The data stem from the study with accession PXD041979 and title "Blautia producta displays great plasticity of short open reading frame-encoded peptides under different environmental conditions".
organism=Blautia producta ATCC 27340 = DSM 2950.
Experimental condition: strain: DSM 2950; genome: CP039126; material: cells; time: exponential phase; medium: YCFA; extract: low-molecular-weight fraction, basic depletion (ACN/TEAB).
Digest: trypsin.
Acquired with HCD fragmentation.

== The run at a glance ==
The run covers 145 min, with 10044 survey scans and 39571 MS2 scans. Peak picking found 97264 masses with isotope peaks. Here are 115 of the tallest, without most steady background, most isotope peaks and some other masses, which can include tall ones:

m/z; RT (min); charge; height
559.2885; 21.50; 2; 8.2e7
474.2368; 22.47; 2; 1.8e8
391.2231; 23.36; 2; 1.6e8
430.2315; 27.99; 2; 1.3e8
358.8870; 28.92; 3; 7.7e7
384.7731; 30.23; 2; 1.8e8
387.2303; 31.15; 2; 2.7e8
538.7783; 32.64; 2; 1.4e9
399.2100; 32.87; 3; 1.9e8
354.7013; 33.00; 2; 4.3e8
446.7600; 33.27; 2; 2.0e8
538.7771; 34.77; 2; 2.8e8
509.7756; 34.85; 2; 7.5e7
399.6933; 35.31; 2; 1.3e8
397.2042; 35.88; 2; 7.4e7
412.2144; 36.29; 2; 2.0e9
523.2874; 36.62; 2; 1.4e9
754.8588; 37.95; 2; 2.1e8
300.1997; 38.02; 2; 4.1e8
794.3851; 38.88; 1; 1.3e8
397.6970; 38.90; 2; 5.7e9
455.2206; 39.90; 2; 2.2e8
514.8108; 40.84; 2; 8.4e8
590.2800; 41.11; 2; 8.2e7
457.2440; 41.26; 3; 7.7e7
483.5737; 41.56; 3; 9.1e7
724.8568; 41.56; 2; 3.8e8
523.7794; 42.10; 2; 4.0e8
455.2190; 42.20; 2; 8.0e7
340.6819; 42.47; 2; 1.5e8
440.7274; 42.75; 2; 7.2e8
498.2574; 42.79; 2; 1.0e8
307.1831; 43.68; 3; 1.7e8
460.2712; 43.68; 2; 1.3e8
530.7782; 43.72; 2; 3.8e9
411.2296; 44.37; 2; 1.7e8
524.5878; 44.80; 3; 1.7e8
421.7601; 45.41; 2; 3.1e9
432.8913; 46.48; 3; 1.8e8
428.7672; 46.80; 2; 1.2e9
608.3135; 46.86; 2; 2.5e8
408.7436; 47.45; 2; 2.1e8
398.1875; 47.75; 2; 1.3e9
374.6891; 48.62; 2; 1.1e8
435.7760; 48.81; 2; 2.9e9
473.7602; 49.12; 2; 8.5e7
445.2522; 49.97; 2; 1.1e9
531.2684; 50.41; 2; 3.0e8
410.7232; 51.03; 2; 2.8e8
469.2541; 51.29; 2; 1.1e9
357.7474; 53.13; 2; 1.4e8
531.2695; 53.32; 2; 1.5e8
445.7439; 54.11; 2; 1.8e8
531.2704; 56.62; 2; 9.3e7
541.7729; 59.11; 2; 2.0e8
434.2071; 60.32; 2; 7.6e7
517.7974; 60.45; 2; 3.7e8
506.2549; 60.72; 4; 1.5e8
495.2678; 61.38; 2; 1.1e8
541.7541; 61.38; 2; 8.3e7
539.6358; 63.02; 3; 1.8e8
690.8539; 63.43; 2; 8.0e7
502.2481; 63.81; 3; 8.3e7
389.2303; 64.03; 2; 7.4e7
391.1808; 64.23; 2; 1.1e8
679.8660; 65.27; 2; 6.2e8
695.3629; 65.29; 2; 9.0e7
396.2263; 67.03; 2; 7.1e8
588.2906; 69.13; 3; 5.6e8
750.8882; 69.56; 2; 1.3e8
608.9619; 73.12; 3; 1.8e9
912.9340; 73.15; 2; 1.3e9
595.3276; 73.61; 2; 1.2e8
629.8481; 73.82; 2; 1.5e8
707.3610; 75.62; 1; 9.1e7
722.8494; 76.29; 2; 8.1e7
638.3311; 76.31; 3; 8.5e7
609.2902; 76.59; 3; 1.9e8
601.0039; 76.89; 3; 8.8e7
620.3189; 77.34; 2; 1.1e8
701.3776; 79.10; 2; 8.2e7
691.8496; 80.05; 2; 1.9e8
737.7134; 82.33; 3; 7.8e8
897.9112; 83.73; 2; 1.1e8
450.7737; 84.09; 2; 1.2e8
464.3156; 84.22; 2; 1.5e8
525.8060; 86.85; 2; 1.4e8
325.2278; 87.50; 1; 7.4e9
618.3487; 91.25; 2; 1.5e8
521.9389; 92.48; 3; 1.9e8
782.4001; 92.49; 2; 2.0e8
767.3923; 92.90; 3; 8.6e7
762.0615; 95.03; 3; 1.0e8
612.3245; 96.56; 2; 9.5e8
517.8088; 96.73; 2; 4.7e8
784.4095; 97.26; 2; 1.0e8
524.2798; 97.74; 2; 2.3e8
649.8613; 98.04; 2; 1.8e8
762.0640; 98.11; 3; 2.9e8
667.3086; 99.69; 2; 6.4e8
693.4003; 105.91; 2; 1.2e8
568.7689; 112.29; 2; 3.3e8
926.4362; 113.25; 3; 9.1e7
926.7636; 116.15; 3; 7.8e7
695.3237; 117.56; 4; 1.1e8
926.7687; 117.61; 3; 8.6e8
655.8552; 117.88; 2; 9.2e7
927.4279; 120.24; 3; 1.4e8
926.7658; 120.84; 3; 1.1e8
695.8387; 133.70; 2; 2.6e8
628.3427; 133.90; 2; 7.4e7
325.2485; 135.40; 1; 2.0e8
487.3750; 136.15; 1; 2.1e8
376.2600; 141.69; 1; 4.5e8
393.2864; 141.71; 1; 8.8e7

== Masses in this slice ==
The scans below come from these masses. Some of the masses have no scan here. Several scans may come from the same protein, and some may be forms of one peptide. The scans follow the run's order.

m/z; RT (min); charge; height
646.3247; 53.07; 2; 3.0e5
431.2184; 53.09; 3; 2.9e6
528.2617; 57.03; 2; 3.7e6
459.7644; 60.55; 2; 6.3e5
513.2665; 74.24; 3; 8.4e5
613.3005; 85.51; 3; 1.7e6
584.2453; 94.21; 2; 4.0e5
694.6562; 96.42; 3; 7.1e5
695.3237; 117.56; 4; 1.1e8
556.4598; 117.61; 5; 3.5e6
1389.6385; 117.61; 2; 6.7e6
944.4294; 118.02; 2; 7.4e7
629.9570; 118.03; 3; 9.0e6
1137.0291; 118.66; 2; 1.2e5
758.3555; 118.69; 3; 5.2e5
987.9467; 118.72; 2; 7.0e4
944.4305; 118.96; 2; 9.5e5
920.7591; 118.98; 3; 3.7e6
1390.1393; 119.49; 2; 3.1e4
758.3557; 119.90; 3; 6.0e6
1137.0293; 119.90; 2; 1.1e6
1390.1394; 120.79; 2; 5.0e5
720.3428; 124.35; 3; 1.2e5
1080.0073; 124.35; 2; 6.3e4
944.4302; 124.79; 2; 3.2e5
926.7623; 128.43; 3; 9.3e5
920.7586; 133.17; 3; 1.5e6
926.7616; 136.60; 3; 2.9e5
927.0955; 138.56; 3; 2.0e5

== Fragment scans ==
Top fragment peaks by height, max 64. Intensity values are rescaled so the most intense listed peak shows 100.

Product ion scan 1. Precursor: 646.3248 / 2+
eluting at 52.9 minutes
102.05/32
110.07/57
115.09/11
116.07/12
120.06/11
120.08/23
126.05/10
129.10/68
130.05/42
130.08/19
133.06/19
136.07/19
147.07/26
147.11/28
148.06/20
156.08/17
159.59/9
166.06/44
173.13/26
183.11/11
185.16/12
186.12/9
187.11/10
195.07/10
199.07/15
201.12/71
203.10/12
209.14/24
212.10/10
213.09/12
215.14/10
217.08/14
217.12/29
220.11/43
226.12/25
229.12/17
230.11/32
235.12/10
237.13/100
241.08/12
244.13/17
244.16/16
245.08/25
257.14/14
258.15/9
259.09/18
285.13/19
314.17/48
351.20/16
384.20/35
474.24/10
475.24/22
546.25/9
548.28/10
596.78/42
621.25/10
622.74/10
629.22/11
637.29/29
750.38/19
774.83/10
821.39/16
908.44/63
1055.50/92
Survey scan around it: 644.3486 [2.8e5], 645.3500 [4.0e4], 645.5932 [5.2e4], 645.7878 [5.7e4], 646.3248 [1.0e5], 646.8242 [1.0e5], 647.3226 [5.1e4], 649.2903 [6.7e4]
Assignment: VHFSAINGDGFK
Conf.: firm
Fragment matches:
H immonium	110.07
F immonium	120.08
y(1)-18	129.10
y(1)-17	130.08
y(1)	147.11
a(2)	209.14
b(2)	237.13
y(3)	351.20
b(3)	384.20
y(11)(2+)	596.78
y(6)	637.29
y(7)	750.38
y(9)	908.44
y(10)	1055.50

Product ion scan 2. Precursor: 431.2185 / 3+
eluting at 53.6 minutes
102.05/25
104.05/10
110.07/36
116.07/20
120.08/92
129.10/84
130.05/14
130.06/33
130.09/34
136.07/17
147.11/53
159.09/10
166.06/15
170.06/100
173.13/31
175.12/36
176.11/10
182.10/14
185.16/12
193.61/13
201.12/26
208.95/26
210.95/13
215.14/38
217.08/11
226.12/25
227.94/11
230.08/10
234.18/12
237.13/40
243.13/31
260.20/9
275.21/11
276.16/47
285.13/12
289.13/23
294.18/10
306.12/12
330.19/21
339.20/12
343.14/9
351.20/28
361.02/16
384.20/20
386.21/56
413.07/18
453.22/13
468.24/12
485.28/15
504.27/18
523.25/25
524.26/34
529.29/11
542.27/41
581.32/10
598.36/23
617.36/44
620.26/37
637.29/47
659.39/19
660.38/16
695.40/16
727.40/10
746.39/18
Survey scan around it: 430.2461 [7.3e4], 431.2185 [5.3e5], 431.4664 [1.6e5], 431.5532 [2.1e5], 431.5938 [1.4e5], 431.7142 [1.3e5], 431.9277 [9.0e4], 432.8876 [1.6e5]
Same neutral mass as scan 1, at another charge. The peaks in common include scan 1's b(2), b(3), y(1), y(3) and y(6).
Assignment: VHFSAINGDGFK
Conf.: firm
Fragment matches:
H immonium	110.07
F immonium	120.08
y(1)-18	129.10
y(1)-17	130.09
y(1)	147.11
y(3)(2+)	176.11
int(GDG)	230.08
b(2)	237.13
y(2)	294.18
y(3)	351.20
b(3)	384.20
b(4)-18	453.22
y(5)	523.25
b(5)-18	524.26
b(5)	542.27
y(6)-17	620.26
y(6)	637.29

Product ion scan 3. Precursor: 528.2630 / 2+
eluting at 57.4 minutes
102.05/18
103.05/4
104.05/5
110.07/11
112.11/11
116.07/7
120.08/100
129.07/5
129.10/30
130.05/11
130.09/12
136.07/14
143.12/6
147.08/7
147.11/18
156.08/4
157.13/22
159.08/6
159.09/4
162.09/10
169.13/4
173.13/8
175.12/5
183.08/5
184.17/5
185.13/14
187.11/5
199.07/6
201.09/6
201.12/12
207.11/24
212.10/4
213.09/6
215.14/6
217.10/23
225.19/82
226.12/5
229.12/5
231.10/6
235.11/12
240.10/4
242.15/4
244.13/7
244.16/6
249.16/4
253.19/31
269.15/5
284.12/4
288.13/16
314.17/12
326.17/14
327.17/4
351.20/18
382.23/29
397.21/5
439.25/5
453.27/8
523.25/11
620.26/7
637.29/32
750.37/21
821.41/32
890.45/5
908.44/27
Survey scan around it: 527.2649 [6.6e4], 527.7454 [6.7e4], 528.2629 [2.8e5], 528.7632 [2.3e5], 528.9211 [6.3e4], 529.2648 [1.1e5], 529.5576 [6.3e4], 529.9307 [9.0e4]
Compared with scan 2, this peptide measures about 236.12 Da lighter. Recurring here: that scan's y(1), y(3), y(5) and y(6).
Assignment: FSAINGDGFK
Conf.: firm
Fragment matches:
F immonium	120.08
y(1)-18	129.10
y(1)-17	130.09
y(1)	147.11
int(AI-28)	157.13
int(SA)	159.08
int(AI)	185.13
a(2)	207.11
b(2)-18	217.10
b(2)	235.11
b(3)-18	288.13
y(3)	351.20
y(5)	523.25
y(6)-17	620.26
y(6)	637.29
y(7)	750.37
y(8)	821.41
y(9)	908.44

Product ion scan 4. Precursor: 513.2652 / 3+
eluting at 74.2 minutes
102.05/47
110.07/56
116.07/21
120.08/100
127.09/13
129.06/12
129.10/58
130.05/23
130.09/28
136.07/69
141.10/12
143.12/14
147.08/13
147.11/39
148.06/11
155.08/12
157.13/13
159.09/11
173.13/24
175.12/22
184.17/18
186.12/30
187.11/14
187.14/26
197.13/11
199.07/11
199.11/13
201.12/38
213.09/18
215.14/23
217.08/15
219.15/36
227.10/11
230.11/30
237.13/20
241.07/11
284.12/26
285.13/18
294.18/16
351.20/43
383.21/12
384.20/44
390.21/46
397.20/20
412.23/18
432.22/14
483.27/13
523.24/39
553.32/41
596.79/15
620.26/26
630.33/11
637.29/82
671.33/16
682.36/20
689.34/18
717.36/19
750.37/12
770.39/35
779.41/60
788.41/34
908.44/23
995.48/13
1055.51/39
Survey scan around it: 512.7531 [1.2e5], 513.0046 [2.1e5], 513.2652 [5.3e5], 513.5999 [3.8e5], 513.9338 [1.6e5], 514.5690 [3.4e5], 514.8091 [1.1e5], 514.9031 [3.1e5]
Against scan 1, this peptide measures about 246.14 Da heavier. Recurring here: scan 1's y(1), y(3), y(6), y(7), y(9), y(10) and y(11)(2+). Shifted by that mass: that scan's b(2) to 483.27 (b(4) here), b(3) to 630.33 (b(5) here).
Assignment: VFVHFSAINGDGFK
Conf.: firm
Fragment matches:
H immonium	110.07
F immonium	120.08
y(1)-18	129.10
y(1)-17	130.09
y(1)	147.11
a(2)	219.15
y(2)	294.18
y(3)	351.20
int(FVH)	384.20
b(4)	483.27
y(5)	523.24
y(11)(2+)	596.79
y(6)-17	620.26
b(5)	630.33
y(6)	637.29
b(6)	717.36
y(7)	750.37
b(7)-18	770.39
b(7)	788.41
y(9)	908.44
y(10)	1055.51

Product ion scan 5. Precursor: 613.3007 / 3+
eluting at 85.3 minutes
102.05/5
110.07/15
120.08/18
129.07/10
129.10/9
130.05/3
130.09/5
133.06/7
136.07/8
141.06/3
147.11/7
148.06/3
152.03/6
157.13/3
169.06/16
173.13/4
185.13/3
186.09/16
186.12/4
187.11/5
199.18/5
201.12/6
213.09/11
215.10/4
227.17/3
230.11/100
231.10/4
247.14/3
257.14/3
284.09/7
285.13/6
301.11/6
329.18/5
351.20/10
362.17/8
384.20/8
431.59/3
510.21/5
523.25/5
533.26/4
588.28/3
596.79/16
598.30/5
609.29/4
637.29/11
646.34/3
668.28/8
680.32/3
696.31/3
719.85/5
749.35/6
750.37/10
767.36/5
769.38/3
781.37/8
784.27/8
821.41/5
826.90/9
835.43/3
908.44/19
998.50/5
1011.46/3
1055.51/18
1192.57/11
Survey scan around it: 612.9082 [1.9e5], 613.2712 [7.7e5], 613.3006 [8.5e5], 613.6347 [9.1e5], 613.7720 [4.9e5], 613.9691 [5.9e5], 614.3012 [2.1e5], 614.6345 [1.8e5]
Compared with scan 4, this peptide measures about 300.11 Da heavier. Shared peaks include that scan's y(1), y(3), y(5), y(6), y(7), y(9), y(10) and y(11)(2+).
Assignment: GQDVFVHFSAINGDGFK
Conf.: firm
Fragment matches:
H immonium	110.07
F immonium	120.08
y(1)-18	129.10
y(1)-17	130.09
y(1)	147.11
int(AI-28)	157.13
b(2)-17	169.06
int(AI)	185.13
b(2)	186.09
int(DV-28)	187.11
int(DV)	215.10
int(VF)	247.14
int(HF-28)	257.14
b(3)-17	284.09
int(HF)	285.13
b(3)	301.11
y(3)	351.20
int(DVF)	362.17
int(FVH)	384.20
y(5)	523.25
y(11)(2+)	596.79
y(6)	637.29
y(13)(2+)	719.85
y(7)	750.37
y(8)	821.41
y(15)(2+)	826.90
y(9)	908.44
y(10)	1055.51
y(11)	1192.57

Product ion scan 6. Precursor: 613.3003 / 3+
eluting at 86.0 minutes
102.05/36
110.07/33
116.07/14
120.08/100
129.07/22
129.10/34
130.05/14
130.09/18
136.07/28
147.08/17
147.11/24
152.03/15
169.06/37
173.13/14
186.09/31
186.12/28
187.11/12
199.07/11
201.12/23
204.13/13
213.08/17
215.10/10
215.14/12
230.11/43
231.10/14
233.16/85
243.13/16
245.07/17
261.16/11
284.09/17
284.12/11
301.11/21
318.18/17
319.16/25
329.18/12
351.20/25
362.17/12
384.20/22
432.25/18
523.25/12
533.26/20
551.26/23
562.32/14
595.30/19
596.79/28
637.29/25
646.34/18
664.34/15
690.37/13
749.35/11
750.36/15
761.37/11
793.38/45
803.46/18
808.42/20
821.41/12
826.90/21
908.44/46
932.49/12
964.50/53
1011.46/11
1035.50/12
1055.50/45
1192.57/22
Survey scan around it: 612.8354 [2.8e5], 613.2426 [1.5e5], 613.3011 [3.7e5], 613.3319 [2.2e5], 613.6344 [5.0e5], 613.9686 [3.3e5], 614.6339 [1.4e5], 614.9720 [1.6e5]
Same precursor as scan 5. Recurring here: that scan's y(5), y(6), y(8), y(9), y(10), y(11), y(11)(2+) and y(15)(2+).
Assignment: GQDVFVHFSAINGDGFK
Conf.: firm
Fragment matches:
H immonium	110.07
F immonium	120.08
y(1)-18	129.10
y(1)-17	130.09
y(1)	147.11
b(2)-17	169.06
b(2)	186.09
b(3)-17	284.09
b(3)	301.11
y(3)	351.20
int(DVF)	362.17
int(FVH)	384.20
y(5)	523.25
y(11)(2+)	596.79
y(6)	637.29
y(8)	821.41
y(15)(2+)	826.90
y(9)	908.44
y(10)	1055.50
y(11)	1192.57

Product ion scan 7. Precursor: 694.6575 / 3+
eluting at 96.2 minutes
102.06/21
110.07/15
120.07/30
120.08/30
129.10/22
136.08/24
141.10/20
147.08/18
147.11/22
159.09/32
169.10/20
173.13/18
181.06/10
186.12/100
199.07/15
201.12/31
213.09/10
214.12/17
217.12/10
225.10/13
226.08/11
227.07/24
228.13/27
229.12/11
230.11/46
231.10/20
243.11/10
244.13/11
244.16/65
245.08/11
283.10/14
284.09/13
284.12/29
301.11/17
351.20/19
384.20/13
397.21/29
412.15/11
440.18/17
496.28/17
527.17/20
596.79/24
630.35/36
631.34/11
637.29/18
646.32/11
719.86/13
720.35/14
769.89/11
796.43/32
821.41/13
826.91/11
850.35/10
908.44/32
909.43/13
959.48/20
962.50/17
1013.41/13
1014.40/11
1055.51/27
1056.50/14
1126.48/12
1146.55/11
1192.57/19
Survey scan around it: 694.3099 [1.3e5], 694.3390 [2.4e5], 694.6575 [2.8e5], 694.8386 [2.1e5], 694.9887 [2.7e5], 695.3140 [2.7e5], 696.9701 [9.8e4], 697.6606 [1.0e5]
Against scan 5, the neutral mass is about 244.07 Da heavier. Recurring here: that scan's y(6), y(8), y(9), y(10), y(11), y(11)(2+), y(13)(2+) and y(15)(2+).
Assignment: EDGQDVFVHFSAINGDGFK
Conf.: firm
Fragment matches:
a(1)	102.06
H immonium	110.07
F immonium	120.08
y(1)-18	129.10
y(1)	147.11
b(2)-18	227.07
b(2)	245.08
b(3)-18	284.09
int(DGQ)	301.11
y(3)	351.20
int(FVH)	384.20
b(5)-18	527.17
y(11)(2+)	596.79
y(6)	637.29
y(12)(2+)	646.32
y(13)(2+)	719.86
y(13)(2+) M+1	720.35
y(8)	821.41
y(15)(2+)	826.91
y(9)	908.44
y(10)	1055.51
y(11)	1192.57

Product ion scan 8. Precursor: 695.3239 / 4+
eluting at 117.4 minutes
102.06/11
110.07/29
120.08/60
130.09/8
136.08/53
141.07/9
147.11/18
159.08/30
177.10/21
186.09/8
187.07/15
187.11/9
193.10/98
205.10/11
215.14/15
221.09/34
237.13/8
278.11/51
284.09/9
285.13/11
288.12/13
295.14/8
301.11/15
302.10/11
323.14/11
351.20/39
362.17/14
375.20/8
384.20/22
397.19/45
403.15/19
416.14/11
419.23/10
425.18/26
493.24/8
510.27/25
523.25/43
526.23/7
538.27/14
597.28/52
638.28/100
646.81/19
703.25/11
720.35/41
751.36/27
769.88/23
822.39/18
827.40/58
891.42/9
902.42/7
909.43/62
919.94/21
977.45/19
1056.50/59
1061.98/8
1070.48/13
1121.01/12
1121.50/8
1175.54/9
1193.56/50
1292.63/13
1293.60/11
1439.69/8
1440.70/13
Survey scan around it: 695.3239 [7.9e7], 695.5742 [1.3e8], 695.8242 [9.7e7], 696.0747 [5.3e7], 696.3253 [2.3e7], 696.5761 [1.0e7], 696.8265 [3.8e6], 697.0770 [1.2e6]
Against scan 5, this peptide measures about 940.39 Da heavier. The peaks in common include scan 5's y(1), y(3) and y(5).
Assignment: GYGFITGEDGQDVFVHFSAIN(deam)GDGFK
Conf.: firm
Fragment matches:
E immonium	102.06
H immonium	110.07
F immonium	120.08
y(1)-17	130.09
Y immonium	136.08
int(TG-18)	141.07
y(1)	147.11
int(TG)	159.08
int(GF-28)	177.10
int(GQ)	186.09
int(GE)	187.07
a(2)	193.10
int(GF)	205.10
int(IT)	215.14
b(2)	221.09
int(VH)	237.13
b(3)	278.11
int(GED-18)	284.09
int(HF)	285.13
int(TGE)	288.12
int(DGQ)	301.11
int(GED)	302.10
y(3)	351.20
int(DVF)	362.17
int(FVH)	384.20
a(4)	397.19
int(TGED)	403.15
int(DGQD)	416.14
int(GFIT)	419.23
b(4)	425.18
a(5)	510.27
y(5)	523.25
b(5)	538.27
y(11)(2+)	597.28
y(6)	638.28
y(12)(2+)	646.81
y(13)(2+)	720.35
y(7)	751.36
y(14)(2+)	769.88
y(8)	822.39
y(15)(2+)	827.40
y(16)(2+)	891.42
y(9)	909.43
y(17)(2+)	919.94
y(18)(2+)	977.45
y(10)	1056.50
y(20)(2+)	1070.48
y(21)(2+)	1121.01
y(11)-18	1175.54
y(11)	1193.56
y(12)	1292.63
y(13)	1439.69
y(13) M+1	1440.70

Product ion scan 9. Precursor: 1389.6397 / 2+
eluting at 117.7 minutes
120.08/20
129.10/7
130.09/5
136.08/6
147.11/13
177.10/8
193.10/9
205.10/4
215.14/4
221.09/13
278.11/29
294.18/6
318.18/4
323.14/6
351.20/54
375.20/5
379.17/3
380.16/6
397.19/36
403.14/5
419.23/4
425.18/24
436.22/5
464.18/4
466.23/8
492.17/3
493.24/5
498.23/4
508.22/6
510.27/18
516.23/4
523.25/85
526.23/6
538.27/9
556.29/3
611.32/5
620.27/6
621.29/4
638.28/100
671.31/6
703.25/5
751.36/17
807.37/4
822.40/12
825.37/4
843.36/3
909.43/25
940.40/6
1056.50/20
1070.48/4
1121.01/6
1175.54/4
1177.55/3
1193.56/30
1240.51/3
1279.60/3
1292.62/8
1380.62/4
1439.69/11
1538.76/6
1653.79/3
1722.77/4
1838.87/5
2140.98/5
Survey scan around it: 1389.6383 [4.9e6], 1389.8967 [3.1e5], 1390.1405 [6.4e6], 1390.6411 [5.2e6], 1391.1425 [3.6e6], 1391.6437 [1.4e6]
Same neutral mass as scan 8, in a different charge state and at about the same time. Shared peaks include that scan's y(8), y(9), y(10), y(11), y(12), y(13), y(20)(2+) and y(21)(2+).
Assignment: GYGFITGEDGQDVFVHFSAIN(deam)GDGFK
Conf.: firm
Fragment matches:
F immonium	120.08
y(1)-18	129.10
y(1)-17	130.09
Y immonium	136.08
y(1)	147.11
int(GF-28)	177.10
a(2)	193.10
int(GF)	205.10
int(IT)	215.14
b(2)	221.09
b(3)	278.11
y(2)	294.18
int(GFI)	318.18
y(3)	351.20
a(4)	397.19
int(TGED)	403.14
int(GFIT)	419.23
b(4)	425.18
y(4)	466.23
a(5)	510.27
y(5)	523.25
b(5)	538.27
y(6)-18	620.27
y(6)	638.28
y(7)	751.36
b(8)-18	807.37
y(8)	822.40
b(8)	825.37
y(9)	909.43
b(9)	940.40
y(10)	1056.50
y(20)(2+)	1070.48
y(21)(2+)	1121.01
y(11)-18	1175.54
y(22)(2+)	1177.55
y(11)	1193.56
b(12)	1240.51
y(24)(2+)	1279.60
y(12)	1292.62
prec-18(2+)	1380.62
y(13)	1439.69
y(14)	1538.76
y(15)	1653.79
b(16)	1722.77
y(17)	1838.87
b(20)	2140.98

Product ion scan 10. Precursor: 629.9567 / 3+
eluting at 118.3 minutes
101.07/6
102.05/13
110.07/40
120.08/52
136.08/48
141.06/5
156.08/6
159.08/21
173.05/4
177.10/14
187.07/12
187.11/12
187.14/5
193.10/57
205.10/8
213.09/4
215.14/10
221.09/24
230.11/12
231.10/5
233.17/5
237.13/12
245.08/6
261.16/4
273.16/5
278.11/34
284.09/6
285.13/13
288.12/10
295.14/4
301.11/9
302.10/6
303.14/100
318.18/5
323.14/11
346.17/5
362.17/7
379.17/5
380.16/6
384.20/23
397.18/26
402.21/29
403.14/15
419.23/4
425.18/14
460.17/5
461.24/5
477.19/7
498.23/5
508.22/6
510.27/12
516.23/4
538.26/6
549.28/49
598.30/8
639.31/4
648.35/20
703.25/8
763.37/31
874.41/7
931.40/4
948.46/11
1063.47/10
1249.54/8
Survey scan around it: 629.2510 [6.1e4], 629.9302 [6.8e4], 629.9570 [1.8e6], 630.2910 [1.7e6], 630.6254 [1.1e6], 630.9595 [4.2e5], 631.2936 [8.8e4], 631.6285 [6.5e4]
Against scan 9, this peptide measures about 890.42 Da lighter. Shared peaks include scan 9's b(2), b(3), b(4) and b(5). Shifted by that mass: that scan's y(11) to 303.14 (y(2) here), y(12) to 402.21 (y(3) here), y(13) to 549.28 (y(4) here), y(14) to 648.35 (y(5) here), y(15) to 763.37 (y(6) here).
Assignment: GYGFITGEDGQDVFVHF
Conf.: firm
Fragment matches:
Q immonium	101.07
E immonium	102.05
H immonium	110.07
F immonium	120.08
Y immonium	136.08
int(TG-18)	141.06
int(TG)	159.08
int(DG)	173.05
int(GF-28)	177.10
int(GE)	187.07
int(IT-28)	187.14
a(2)	193.10
int(GF)	205.10
int(IT)	215.14
b(2)	221.09
int(FI-28)	233.17
int(VH)	237.13
int(ED)	245.08
int(FI)	261.16
b(3)	278.11
int(GED-18)	284.09
y(2)-18	285.13
int(TGE)	288.12
int(DGQ)	301.11
int(GED)	302.10
y(2)	303.14
int(GFI)	318.18
int(DVF)	362.17
y(3)-18	384.20
a(4)	397.18
y(3)	402.21
int(TGED)	403.14
int(GFIT)	419.23
b(4)	425.18
int(DVFV)	461.24
a(5)	510.27
b(5)	538.26
y(4)	549.28
b(6)	639.31
y(5)	648.35
y(6)	763.37
y(7)-17	874.41
y(8)	948.46
y(9)	1063.47
y(11)	1249.54

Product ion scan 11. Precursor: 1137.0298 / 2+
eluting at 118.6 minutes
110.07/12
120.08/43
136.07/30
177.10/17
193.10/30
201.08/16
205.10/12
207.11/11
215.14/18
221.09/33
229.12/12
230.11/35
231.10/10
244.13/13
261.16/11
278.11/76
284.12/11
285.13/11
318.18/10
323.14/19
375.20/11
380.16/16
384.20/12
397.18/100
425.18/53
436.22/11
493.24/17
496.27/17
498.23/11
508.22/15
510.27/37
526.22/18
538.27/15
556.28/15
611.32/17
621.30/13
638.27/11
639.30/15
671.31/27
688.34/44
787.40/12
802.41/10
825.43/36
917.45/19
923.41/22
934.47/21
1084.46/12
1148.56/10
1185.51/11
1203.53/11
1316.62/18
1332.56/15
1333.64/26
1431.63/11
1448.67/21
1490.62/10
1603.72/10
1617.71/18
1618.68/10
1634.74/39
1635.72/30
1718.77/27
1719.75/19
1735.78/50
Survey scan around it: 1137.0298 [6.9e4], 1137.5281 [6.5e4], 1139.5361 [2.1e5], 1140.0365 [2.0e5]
Compared with scan 10, this peptide measures about 385.20 Da heavier. The peaks in common include that scan's b(2), b(3), b(4) and b(6). Moved by the same mass: that scan's y(2) to 688.34 (y(6) here), y(3) to 787.40 (y(7) here), y(4) to 934.47 (y(8) here), y(6) to 1148.56 (y(10) here), y(8) to 1333.64 (y(12) here).
Assignment: GYGFITGEDGQDVFVHFSAIN
Conf.: firm
Fragment matches:
H immonium	110.07
F immonium	120.08
Y immonium	136.07
int(GF-28)	177.10
a(2)	193.10
int(GF)	205.10
int(IT)	215.14
b(2)	221.09
y(2)-17	229.12
int(FI)	261.16
b(3)	278.11
int(HF)	285.13
int(GFI)	318.18
int(FVH)	384.20
a(4)	397.18
b(4)	425.18
b(6)-18	621.30
b(6)	639.30
y(6)-17	671.31
y(6)	688.34
y(7)	787.40
y(8)-17	917.45
y(8)	934.47
y(10)	1148.56
y(12)-17	1316.62
y(12)	1333.64
y(13)-17	1431.63
y(13)	1448.67
y(15)-17	1617.71
y(15)	1634.74
y(16)	1735.78

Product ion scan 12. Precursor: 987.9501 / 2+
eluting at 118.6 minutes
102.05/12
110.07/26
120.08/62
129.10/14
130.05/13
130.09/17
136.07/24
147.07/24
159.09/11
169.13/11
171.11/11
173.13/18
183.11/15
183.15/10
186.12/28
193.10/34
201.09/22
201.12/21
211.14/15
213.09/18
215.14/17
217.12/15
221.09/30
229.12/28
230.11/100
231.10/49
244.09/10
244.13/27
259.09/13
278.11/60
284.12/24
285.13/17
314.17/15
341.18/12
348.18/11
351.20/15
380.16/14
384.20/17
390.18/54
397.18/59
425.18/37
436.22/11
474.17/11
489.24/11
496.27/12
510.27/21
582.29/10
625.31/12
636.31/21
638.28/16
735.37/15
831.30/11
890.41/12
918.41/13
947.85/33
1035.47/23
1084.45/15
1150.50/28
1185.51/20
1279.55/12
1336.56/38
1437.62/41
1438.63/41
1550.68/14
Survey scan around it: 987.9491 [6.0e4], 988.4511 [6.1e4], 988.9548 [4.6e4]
Compared with scan 10, the neutral mass is about 87.04 Da heavier. Shared peaks include scan 10's b(2), b(3) and b(4). Shifted by that mass: scan 10's y(2) to 390.18 (y(3) here), y(3) to 489.24 (y(4) here), y(4) to 636.31 (y(5) here), y(5) to 735.37 (y(6) here), y(8) to 1035.47 (y(9) here).
Assignment: GYGFITGEDGQDVFVHFS
Conf.: firm
Fragment matches:
E immonium	102.05
H immonium	110.07
F immonium	120.08
Y immonium	136.07
a(2)	193.10
b(2)	221.09
b(3)	278.11
y(3)	390.18
a(4)	397.18
b(4)	425.18
y(4)	489.24
y(5)	636.31
y(6)	735.37
y(9)	1035.47
y(10)	1150.50
y(11)	1279.55
y(12)	1336.56
y(13)	1437.62
y(13) M+1	1438.63
y(14)	1550.68

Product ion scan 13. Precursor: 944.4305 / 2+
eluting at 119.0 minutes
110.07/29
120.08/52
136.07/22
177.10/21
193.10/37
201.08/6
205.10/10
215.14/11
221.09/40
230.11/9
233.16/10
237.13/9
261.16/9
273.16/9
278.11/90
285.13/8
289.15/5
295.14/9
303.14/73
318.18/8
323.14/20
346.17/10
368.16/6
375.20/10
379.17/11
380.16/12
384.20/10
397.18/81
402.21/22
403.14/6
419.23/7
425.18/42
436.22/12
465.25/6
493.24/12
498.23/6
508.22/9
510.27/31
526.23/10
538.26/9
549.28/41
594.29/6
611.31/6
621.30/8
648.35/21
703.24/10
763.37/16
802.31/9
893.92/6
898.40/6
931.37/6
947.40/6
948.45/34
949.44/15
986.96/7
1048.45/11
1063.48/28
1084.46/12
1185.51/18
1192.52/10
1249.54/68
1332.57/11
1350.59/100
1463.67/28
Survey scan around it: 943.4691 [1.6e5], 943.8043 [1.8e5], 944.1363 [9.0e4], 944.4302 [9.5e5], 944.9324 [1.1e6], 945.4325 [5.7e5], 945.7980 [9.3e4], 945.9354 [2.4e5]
The same neutral mass as scan 10, in a different charge state. Recurring here: scan 10's y(2), y(3), y(4), y(5), y(6), y(8), y(9) and y(11).
Assignment: GYGFITGEDGQDVFVHF
Conf.: firm
Fragment matches:
H immonium	110.07
F immonium	120.08
Y immonium	136.07
int(GF-28)	177.10
a(2)	193.10
int(GF)	205.10
int(IT)	215.14
b(2)	221.09
int(FI-28)	233.16
int(VH)	237.13
int(FI)	261.16
b(3)	278.11
y(2)-18	285.13
y(2)	303.14
int(GFI)	318.18
int(YGF)	368.16
y(3)-18	384.20
a(4)	397.18
y(3)	402.21
int(TGED)	403.14
int(GFIT)	419.23
b(4)	425.18
a(5)	510.27
b(5)	538.26
y(4)	549.28
b(6)-18	621.30
y(5)	648.35
y(6)	763.37
y(8)	948.45
y(9)	1063.48
y(10)	1192.52
y(11)	1249.54
y(12)-18	1332.57
y(12)	1350.59
y(13)	1463.67

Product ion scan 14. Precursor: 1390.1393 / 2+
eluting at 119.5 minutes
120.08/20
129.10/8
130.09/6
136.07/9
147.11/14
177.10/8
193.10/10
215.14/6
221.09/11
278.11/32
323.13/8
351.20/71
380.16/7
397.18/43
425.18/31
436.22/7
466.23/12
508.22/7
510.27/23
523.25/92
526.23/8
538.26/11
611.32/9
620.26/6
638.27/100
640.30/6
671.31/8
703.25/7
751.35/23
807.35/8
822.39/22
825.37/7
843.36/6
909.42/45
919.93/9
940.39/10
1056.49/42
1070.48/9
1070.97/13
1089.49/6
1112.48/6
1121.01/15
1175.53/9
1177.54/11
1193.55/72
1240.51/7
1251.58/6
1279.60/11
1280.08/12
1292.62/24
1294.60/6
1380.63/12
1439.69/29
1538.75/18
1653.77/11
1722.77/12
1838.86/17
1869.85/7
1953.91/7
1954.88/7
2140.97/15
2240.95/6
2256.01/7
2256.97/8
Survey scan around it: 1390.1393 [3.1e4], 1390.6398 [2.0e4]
Assignment: GYGFITGEDGQDVFVHFSAIN(deam)GDGFK via the M+1 peak
Conf.: good
Fragment matches:
F immonium	120.08
y(1)-18	129.10
y(1)-17	130.09
Y immonium	136.07
y(1)	147.11
a(2)	193.10
int(IT)	215.14
b(2)	221.09
b(3)	278.11
y(3)	351.20
a(4)	397.18
b(4)	425.18
y(4)	466.23
a(5)	510.27
y(5)	523.25
b(5)	538.26
y(6)-18	620.26
y(6)	638.27
y(7)	751.35
b(8)-18	807.35
y(8)	822.39
b(8)	825.37
y(9)	909.42
y(17)(2+)	919.93
b(9)	940.39
y(10)	1056.49
y(20)(2+)	1070.48
y(21)-17(2+)	1112.48
y(21)(2+)	1121.01
y(11)-18	1175.53
y(22)(2+)	1177.54
y(11)	1193.55
b(12)	1240.51
y(24)(2+)	1279.60
y(12)	1292.62
prec-18(2+)	1380.63
y(13)	1439.69
y(14)	1538.75
y(15)	1653.77
b(16)	1722.77
y(17)	1838.86
b(17)	1869.85
b(20)	2140.97
b(21)	2256.01

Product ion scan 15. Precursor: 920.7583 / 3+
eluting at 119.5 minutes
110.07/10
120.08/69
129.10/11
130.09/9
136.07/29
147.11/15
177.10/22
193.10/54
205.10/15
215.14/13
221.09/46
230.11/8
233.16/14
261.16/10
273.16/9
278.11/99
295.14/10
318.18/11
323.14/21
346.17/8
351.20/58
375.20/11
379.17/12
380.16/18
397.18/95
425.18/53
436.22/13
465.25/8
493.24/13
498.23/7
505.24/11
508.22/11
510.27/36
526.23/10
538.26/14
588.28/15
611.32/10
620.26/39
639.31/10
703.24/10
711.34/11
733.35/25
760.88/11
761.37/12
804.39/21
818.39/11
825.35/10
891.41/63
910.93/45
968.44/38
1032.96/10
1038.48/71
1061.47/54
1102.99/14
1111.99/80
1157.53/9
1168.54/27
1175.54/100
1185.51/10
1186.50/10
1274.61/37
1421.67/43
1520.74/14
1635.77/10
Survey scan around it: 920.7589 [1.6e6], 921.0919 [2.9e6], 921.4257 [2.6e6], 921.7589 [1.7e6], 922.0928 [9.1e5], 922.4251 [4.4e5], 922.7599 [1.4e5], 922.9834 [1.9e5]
Against scan 9, this peptide measures about 18.01 Da lighter. Shared peaks include that scan's b(2), b(3), b(4), b(5), y(1) and y(3). Shifted by that mass: scan 9's y(6) to 620.26, y(7) to 733.35, y(8) to 804.39, y(9) to 891.41, y(10) to 1038.48.
Assignment: GYGFITGEDGQDVFVHFSAIN(-nh3)GDGFK
Conf.: fair
Fragment matches:
H immonium	110.07
F immonium	120.08
y(1)-18	129.10
y(1)-17	130.09
Y immonium	136.07
y(1)	147.11
int(GF-28)	177.10
a(2)	193.10
int(GF)	205.10
int(IT)	215.14
b(2)	221.09
int(FI-28)	233.16
int(FI)	261.16
b(3)	278.11
int(GFI)	318.18
y(3)	351.20
a(4)	397.18
b(4)	425.18
y(5)-18	505.24
a(5)	510.27
b(5)	538.26
y(11)(2+)	588.28
a(6)	611.32
y(6)	620.26
b(6)	639.31
y(13)(2+)	711.34
y(7)	733.35
y(14)(2+)	760.88
y(14)(2+) M+1	761.37
y(8)	804.39
y(15)(2+)	818.39
y(9)	891.41
y(17)(2+)	910.93
y(18)(2+)	968.44
y(19)(2+)	1032.96
y(10)	1038.48
y(20)(2+)	1061.47
y(21)-18(2+)	1102.99
y(21)(2+)	1111.99
y(11)-18	1157.53
y(22)(2+)	1168.54
y(11)	1175.54
y(12)	1274.61
y(13)	1421.67
y(14)	1520.74
y(15)	1635.77

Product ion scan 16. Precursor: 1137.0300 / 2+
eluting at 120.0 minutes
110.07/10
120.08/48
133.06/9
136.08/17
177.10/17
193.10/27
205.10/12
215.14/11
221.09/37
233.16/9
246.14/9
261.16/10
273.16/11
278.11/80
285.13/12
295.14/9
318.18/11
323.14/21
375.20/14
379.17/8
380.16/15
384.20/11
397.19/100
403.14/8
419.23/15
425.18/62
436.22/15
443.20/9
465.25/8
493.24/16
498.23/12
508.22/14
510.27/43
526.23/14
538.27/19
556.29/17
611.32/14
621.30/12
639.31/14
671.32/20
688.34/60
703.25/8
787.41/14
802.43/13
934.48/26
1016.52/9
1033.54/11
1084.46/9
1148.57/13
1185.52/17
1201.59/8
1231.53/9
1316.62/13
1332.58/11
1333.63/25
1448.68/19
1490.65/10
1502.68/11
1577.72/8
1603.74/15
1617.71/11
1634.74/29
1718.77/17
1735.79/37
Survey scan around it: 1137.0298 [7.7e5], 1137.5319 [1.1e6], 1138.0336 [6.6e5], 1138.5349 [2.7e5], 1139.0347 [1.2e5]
Same precursor as scan 11. Recurring here: that scan's b(6), y(6), y(7), y(8), y(10), y(13), y(15) and y(16).
Assignment: GYGFITGEDGQDVFVHFSAIN
Conf.: firm
Fragment matches:
H immonium	110.07
F immonium	120.08
y(1)	133.06
Y immonium	136.08
int(GF-28)	177.10
a(2)	193.10
int(GF)	205.10
int(IT)	215.14
b(2)	221.09
int(FI-28)	233.16
y(2)	246.14
int(FI)	261.16
b(3)	278.11
int(HF)	285.13
int(GFI)	318.18
int(FVH)	384.20
a(4)	397.19
int(TGED)	403.14
int(GFIT)	419.23
b(4)	425.18
int(HFSA)	443.20
a(5)	510.27
b(5)	538.27
a(6)	611.32
b(6)-18	621.30
b(6)	639.31
y(6)-17	671.32
y(6)	688.34
y(7)	787.41
y(8)	934.48
y(9)-17	1016.52
y(9)	1033.54
y(10)	1148.57
y(12)-17	1316.62
y(13)	1448.68
y(14)	1577.72
y(15)-17	1617.71
y(15)	1634.74
y(16)-17	1718.77
y(16)	1735.79

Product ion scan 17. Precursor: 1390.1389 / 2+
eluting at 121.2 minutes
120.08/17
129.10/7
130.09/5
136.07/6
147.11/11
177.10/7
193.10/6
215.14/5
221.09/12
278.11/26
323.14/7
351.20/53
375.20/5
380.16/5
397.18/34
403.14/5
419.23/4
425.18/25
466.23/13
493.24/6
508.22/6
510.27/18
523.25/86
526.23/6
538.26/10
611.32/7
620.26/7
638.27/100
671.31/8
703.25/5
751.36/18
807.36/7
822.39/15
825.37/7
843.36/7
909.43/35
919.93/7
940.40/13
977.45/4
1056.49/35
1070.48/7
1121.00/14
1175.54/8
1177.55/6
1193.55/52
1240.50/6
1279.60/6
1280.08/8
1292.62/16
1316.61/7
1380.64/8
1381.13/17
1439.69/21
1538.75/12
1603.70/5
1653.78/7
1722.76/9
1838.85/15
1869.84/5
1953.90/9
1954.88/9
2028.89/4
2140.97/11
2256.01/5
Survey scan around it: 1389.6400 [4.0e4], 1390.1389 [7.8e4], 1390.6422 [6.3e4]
Assignment: GYGFITGEDGQDVFVHFSAIN(deam)GDGFK via the M+1 peak
Conf.: good
Fragment matches:
F immonium	120.08
y(1)-18	129.10
y(1)-17	130.09
Y immonium	136.07
y(1)	147.11
a(2)	193.10
int(IT)	215.14
b(2)	221.09
b(3)	278.11
y(3)	351.20
a(4)	397.18
int(TGED)	403.14
int(GFIT)	419.23
b(4)	425.18
y(4)	466.23
a(5)	510.27
y(5)	523.25
b(5)	538.26
y(6)-18	620.26
y(6)	638.27
y(7)	751.36
b(8)-18	807.36
y(8)	822.39
b(8)	825.37
y(9)	909.43
y(17)(2+)	919.93
b(9)	940.40
y(18)(2+)	977.45
y(10)	1056.49
y(20)(2+)	1070.48
y(21)(2+)	1121.00
y(11)-18	1175.54
y(22)(2+)	1177.55
y(11)	1193.55
b(12)	1240.50
y(12)	1292.62
prec-17(2+)	1381.13
y(13)	1439.69
y(14)	1538.75
y(15)	1653.78
b(16)	1722.76
y(17)	1838.85
b(17)	1869.84
b(20)	2140.97
b(21)	2256.01

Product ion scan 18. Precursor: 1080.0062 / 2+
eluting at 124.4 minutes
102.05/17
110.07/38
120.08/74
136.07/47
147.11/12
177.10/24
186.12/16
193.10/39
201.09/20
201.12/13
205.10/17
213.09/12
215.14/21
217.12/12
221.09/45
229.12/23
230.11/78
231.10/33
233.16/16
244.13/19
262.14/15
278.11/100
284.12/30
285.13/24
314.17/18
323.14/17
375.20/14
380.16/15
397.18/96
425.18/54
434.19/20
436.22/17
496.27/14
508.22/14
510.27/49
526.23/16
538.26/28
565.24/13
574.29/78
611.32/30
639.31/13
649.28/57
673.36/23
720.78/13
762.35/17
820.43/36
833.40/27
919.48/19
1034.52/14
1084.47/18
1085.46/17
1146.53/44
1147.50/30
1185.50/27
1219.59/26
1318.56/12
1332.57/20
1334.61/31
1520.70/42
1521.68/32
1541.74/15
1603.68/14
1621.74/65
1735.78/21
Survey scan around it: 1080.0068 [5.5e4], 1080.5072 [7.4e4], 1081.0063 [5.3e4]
Against scan 11, this peptide measures about 114.05 Da lighter. Shared peaks include that scan's b(2), b(3), b(4) and b(6). Moved by the same mass: that scan's y(6) to 574.29 (y(5) here), y(7) to 673.36 (y(6) here), y(8) to 820.43 (y(7) here), y(10) to 1034.52 (y(9) here), y(12) to 1219.59 (y(11) here).
Assignment: GYGFITGEDGQDVFVHFSAI
Conf.: firm
Fragment matches:
E immonium	102.05
H immonium	110.07
F immonium	120.08
Y immonium	136.07
int(GF-28)	177.10
a(2)	193.10
int(GF)	205.10
int(IT)	215.14
b(2)	221.09
b(3)	278.11
int(HF)	285.13
a(4)	397.18
b(4)	425.18
a(5)	510.27
b(5)	538.26
y(5)	574.29
a(6)	611.32
b(6)	639.31
y(6)	673.36
y(7)	820.43
y(8)	919.48
y(9)	1034.52
y(11)	1219.59
y(12)	1334.61
y(14)	1520.70
y(15)	1621.74

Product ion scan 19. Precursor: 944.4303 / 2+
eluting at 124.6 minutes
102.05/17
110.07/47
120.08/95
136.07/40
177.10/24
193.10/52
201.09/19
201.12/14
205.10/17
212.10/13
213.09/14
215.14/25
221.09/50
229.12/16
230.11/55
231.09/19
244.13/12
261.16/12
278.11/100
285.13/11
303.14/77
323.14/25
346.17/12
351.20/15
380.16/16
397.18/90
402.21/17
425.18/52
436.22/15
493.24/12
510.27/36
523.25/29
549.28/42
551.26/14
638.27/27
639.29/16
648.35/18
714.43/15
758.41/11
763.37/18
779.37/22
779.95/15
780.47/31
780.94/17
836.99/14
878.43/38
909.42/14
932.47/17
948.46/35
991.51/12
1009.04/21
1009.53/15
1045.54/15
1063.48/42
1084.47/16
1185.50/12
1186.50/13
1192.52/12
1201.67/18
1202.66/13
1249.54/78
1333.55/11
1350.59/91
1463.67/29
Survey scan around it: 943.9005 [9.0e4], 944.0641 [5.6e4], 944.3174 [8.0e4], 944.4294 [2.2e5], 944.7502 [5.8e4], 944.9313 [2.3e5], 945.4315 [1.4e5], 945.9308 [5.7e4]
Same precursor as scan 13, but 6 min later. Shared peaks include that scan's y(5), y(6), y(8), y(9), y(10), y(11), y(12) and y(13).
Assignment: GYGFITGEDGQDVFVHF
Conf.: firm
Fragment matches:
E immonium	102.05
H immonium	110.07
F immonium	120.08
Y immonium	136.07
int(GF-28)	177.10
a(2)	193.10
int(GF)	205.10
int(IT)	215.14
b(2)	221.09
int(FI)	261.16
b(3)	278.11
y(2)-18	285.13
y(2)	303.14
a(4)	397.18
y(3)	402.21
b(4)	425.18
y(4)	549.28
y(5)	648.35
y(6)	763.37
y(8)	948.46
y(9)	1063.48
y(10)	1192.52
y(11)	1249.54
y(12)-17	1333.55
y(12)	1350.59
y(13)	1463.67

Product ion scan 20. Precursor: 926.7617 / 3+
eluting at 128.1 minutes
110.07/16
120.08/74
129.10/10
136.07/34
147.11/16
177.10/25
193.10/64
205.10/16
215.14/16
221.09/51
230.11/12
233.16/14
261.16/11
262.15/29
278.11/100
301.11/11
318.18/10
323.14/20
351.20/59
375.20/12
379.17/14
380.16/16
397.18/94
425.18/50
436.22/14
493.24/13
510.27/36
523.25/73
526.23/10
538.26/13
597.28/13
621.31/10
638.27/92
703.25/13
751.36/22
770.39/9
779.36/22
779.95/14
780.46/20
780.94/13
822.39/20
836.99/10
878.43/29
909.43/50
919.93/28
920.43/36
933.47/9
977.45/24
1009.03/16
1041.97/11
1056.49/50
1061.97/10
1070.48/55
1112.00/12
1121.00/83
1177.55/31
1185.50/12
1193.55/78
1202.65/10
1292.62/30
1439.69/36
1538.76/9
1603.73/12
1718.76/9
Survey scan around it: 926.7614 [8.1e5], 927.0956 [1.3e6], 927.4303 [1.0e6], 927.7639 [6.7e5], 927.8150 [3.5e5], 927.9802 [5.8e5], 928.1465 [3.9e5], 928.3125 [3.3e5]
Same neutral mass as scan 9, at another charge, but 10 min later. Shared peaks include scan 9's y(10), y(11), y(12), y(13), y(14), y(20)(2+), y(21)(2+) and y(22)(2+).
Assignment: GYGFITGEDGQDVFVHFSAIN(deam)GDGFK
Conf.: firm
Fragment matches:
H immonium	110.07
F immonium	120.08
y(1)-18	129.10
Y immonium	136.07
y(1)	147.11
int(GF-28)	177.10
a(2)	193.10
int(GF)	205.10
int(IT)	215.14
b(2)	221.09
int(FI-28)	233.16
int(FI)	261.16
b(3)	278.11
int(DGQ)	301.11
int(GFI)	318.18
y(3)	351.20
a(4)	397.18
b(4)	425.18
a(5)	510.27
y(5)	523.25
b(5)	538.26
y(11)(2+)	597.28
y(6)	638.27
y(7)	751.36
y(8)	822.39
y(9)	909.43
y(17)(2+)	919.93
y(17)(2+) M+1	920.43
y(18)(2+)	977.45
y(19)(2+)	1041.97
y(10)	1056.49
y(20)-17(2+)	1061.97
y(20)(2+)	1070.48
y(21)-18(2+)	1112.00
y(21)(2+)	1121.00
y(22)(2+)	1177.55
y(11)	1193.55
y(12)	1292.62
y(13)	1439.69
y(14)	1538.76

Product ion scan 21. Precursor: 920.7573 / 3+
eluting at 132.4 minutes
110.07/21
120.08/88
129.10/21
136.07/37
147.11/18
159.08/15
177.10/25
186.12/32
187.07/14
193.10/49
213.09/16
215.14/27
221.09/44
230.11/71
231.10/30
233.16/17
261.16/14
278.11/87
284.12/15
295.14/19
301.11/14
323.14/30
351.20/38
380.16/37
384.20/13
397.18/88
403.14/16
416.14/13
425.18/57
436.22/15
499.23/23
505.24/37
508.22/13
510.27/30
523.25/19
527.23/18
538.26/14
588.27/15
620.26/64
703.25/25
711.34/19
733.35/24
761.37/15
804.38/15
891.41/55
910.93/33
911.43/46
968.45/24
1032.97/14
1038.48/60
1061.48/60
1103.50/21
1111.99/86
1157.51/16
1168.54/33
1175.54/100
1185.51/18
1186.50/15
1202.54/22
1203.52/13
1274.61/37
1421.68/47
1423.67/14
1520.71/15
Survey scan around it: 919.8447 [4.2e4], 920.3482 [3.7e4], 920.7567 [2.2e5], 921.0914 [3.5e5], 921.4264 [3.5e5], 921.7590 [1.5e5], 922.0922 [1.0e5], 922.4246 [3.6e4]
Relative to scan 20, the neutral mass is about 18.01 Da lighter. Shared peaks include that scan's b(2), b(3), b(4), b(5), y(1), y(3) and y(5). Shifted by that mass: that scan's y(6) to 620.26, y(7) to 733.35, y(8) to 804.38, y(9) to 891.41, y(10) to 1038.48.
Assignment: GYGFITGEDGQDVFVHFSAIN(-nh3)GDGFK
Conf.: fair
Fragment matches:
H immonium	110.07
F immonium	120.08
y(1)-18	129.10
Y immonium	136.07
y(1)	147.11
int(TG)	159.08
int(GE)	187.07
a(2)	193.10
int(IT)	215.14
b(2)	221.09
int(FI-28)	233.16
int(FI)	261.16
b(3)	278.11
int(DGQ)	301.11
y(3)	351.20
int(FVH)	384.20
a(4)	397.18
int(TGED)	403.14
int(DGQD)	416.14
b(4)	425.18
y(5)-18	505.24
a(5)	510.27
y(5)	523.25
b(5)	538.26
y(11)(2+)	588.27
y(6)	620.26
y(13)(2+)	711.34
y(7)	733.35
y(8)	804.38
y(9)	891.41
y(17)(2+)	910.93
y(17)(2+) M+1	911.43
y(18)(2+)	968.45
y(19)(2+)	1032.97
y(10)	1038.48
y(20)(2+)	1061.48
y(21)(2+)	1111.99
y(22)(2+)	1168.54
y(11)	1175.54
y(12)	1274.61
y(13)	1421.68

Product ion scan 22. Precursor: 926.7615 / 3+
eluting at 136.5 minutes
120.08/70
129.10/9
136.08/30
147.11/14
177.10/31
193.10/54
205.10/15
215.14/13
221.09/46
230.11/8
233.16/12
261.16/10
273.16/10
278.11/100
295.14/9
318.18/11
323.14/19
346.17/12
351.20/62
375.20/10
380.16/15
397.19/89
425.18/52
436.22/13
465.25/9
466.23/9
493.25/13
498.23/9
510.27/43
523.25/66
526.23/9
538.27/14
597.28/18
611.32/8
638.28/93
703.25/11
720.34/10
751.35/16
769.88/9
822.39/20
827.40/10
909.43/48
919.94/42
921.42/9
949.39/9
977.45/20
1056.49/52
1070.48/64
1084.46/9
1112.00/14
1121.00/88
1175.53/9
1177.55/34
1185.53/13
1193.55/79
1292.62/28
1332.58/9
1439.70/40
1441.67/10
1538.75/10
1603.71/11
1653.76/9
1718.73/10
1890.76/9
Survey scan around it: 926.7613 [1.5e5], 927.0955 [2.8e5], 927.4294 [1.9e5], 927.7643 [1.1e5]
The same precursor as scan 20, but 8 min later. Recurring here: that scan's y(12), y(13), y(14), y(17)(2+), y(18)(2+), y(20)(2+), y(21)(2+) and y(22)(2+).
Assignment: GYGFITGEDGQDVFVHFSAIN(deam)GDGFK
Conf.: firm
Fragment matches:
F immonium	120.08
y(1)-18	129.10
Y immonium	136.08
y(1)	147.11
int(GF-28)	177.10
a(2)	193.10
int(GF)	205.10
int(IT)	215.14
b(2)	221.09
int(FI-28)	233.16
int(FI)	261.16
b(3)	278.11
int(GFI)	318.18
y(3)	351.20
a(4)	397.19
b(4)	425.18
y(4)	466.23
a(5)	510.27
y(5)	523.25
b(5)	538.27
y(11)(2+)	597.28
y(6)	638.28
y(13)(2+)	720.34
y(14)(2+)	769.88
y(8)	822.39
y(15)(2+)	827.40
y(9)	909.43
y(17)(2+)	919.94
y(18)(2+)	977.45
y(10)	1056.49
y(20)(2+)	1070.48
y(21)-18(2+)	1112.00
y(21)(2+)	1121.00
y(11)-18	1175.53
y(22)(2+)	1177.55
y(11)	1193.55
y(12)	1292.62
y(13)	1439.70
y(14)	1538.75

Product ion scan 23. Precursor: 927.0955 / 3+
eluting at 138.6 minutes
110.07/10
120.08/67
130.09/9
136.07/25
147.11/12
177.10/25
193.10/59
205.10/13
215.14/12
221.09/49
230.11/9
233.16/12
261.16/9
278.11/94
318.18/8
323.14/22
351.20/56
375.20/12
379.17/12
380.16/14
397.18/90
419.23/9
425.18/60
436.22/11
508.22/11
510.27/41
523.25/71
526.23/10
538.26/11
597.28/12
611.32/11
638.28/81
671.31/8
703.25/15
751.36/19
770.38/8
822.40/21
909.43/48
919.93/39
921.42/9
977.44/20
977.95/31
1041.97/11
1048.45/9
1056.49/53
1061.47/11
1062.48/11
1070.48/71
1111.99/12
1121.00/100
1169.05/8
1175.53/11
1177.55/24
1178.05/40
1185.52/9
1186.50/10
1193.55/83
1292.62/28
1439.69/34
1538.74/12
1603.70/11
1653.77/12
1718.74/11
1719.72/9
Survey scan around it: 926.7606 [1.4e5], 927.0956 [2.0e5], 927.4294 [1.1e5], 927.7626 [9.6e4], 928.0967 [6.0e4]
Assignment: GYGFITGEDGQDVFVHFSAIN(deam)GDGFK via the M+1 peak
Conf.: good
Fragment matches:
H immonium	110.07
F immonium	120.08
y(1)-17	130.09
Y immonium	136.07
y(1)	147.11
int(GF-28)	177.10
a(2)	193.10
int(GF)	205.10
int(IT)	215.14
b(2)	221.09
int(FI-28)	233.16
int(FI)	261.16
b(3)	278.11
int(GFI)	318.18
y(3)	351.20
a(4)	397.18
int(GFIT)	419.23
b(4)	425.18
a(5)	510.27
y(5)	523.25
b(5)	538.26
y(11)(2+)	597.28
y(6)	638.28
y(7)	751.36
y(8)	822.40
y(9)	909.43
y(17)(2+)	919.93
y(18)(2+)	977.44
y(18)(2+) M+1	977.95
y(19)(2+)	1041.97
y(10)	1056.49
y(20)-18(2+)	1061.47
b(20)-17(2+)	1062.48
y(20)(2+)	1070.48
y(21)-18(2+)	1111.99
y(21)(2+)	1121.00
y(11)-18	1175.53
y(22)(2+)	1177.55
y(22)(2+) M+1	1178.05
y(11)	1193.55
y(12)	1292.62
y(13)	1439.69

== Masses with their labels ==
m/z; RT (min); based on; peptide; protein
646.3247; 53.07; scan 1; VHFSAINGDGFK; Cold-shock protein (A0ABX6J5K1)
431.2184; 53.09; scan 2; VHFSAINGDGFK; Cold-shock protein (A0ABX6J5K1)
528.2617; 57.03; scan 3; FSAINGDGFK; Cold-shock protein (A0ABX6J5K1)
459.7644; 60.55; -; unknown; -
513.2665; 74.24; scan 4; VFVHFSAINGDGFK; Cold-shock protein (A0ABX6J5K1)
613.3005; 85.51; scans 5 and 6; GQDVFVHFSAINGDGFK; Cold-shock protein (A0ABX6J5K1)
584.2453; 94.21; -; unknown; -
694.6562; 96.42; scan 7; EDGQDVFVHFSAINGDGFK; Cold-shock protein (A0ABX6J5K1)
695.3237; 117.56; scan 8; GYGFITGEDGQDVFVHFSAIN(deam)GDGFK; Cold-shock protein (A0ABX6J5K1)
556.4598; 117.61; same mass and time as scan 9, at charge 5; GYGFITGEDGQDVFVHFSAIN(deam)GDGFK; Cold-shock protein (A0ABX6J5K1)
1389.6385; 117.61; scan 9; GYGFITGEDGQDVFVHFSAIN(deam)GDGFK; Cold-shock protein (A0ABX6J5K1)
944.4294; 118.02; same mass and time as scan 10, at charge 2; GYGFITGEDGQDVFVHF; Cold-shock protein (A0ABX6J5K1)
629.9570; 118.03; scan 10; GYGFITGEDGQDVFVHF; Cold-shock protein (A0ABX6J5K1)
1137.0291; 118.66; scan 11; GYGFITGEDGQDVFVHFSAIN; Cold-shock protein (A0ABX6J5K1)
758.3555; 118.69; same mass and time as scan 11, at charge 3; GYGFITGEDGQDVFVHFSAIN; Cold-shock protein (A0ABX6J5K1)
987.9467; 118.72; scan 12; GYGFITGEDGQDVFVHFS; Cold-shock protein (A0ABX6J5K1)
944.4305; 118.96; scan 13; GYGFITGEDGQDVFVHF; Cold-shock protein (A0ABX6J5K1)
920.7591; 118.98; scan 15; GYGFITGEDGQDVFVHFSAIN(-nh3)GDGFK (uncertain); Cold-shock protein (A0ABX6J5K1), if the peptide is right
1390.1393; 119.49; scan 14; GYGFITGEDGQDVFVHFSAIN(deam)GDGFK via the M+1 peak; Cold-shock protein (A0ABX6J5K1)
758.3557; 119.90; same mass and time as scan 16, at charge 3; GYGFITGEDGQDVFVHFSAIN; Cold-shock protein (A0ABX6J5K1)
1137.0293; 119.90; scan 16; GYGFITGEDGQDVFVHFSAIN; Cold-shock protein (A0ABX6J5K1)
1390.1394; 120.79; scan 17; GYGFITGEDGQDVFVHFSAIN(deam)GDGFK via the M+1 peak; Cold-shock protein (A0ABX6J5K1)
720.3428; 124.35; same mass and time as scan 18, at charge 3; GYGFITGEDGQDVFVHFSAI; Cold-shock protein (A0ABX6J5K1)
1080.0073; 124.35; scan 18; GYGFITGEDGQDVFVHFSAI; Cold-shock protein (A0ABX6J5K1)
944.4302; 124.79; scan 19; GYGFITGEDGQDVFVHF; Cold-shock protein (A0ABX6J5K1)
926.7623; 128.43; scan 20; GYGFITGEDGQDVFVHFSAIN(deam)GDGFK; Cold-shock protein (A0ABX6J5K1)
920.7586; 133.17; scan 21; GYGFITGEDGQDVFVHFSAIN(-nh3)GDGFK (uncertain); Cold-shock protein (A0ABX6J5K1), if the peptide is right
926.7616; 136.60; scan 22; GYGFITGEDGQDVFVHFSAIN(deam)GDGFK; Cold-shock protein (A0ABX6J5K1)
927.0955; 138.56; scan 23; GYGFITGEDGQDVFVHFSAIN(deam)GDGFK via the M+1 peak; Cold-shock protein (A0ABX6J5K1)

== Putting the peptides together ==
- Scans 1, 2, 3, 4, 5, 6, 7, 8, 9, 10, 11, 12, 13, 14, 16, 17, 18, 19, 20, 22 and 23: 10 peptides of Cold-shock protein (GXM18_07700, A0ABX6J5K1). These scans cover residues 14-39 of its 66 residues. Scans 15 and 21 may belong here too.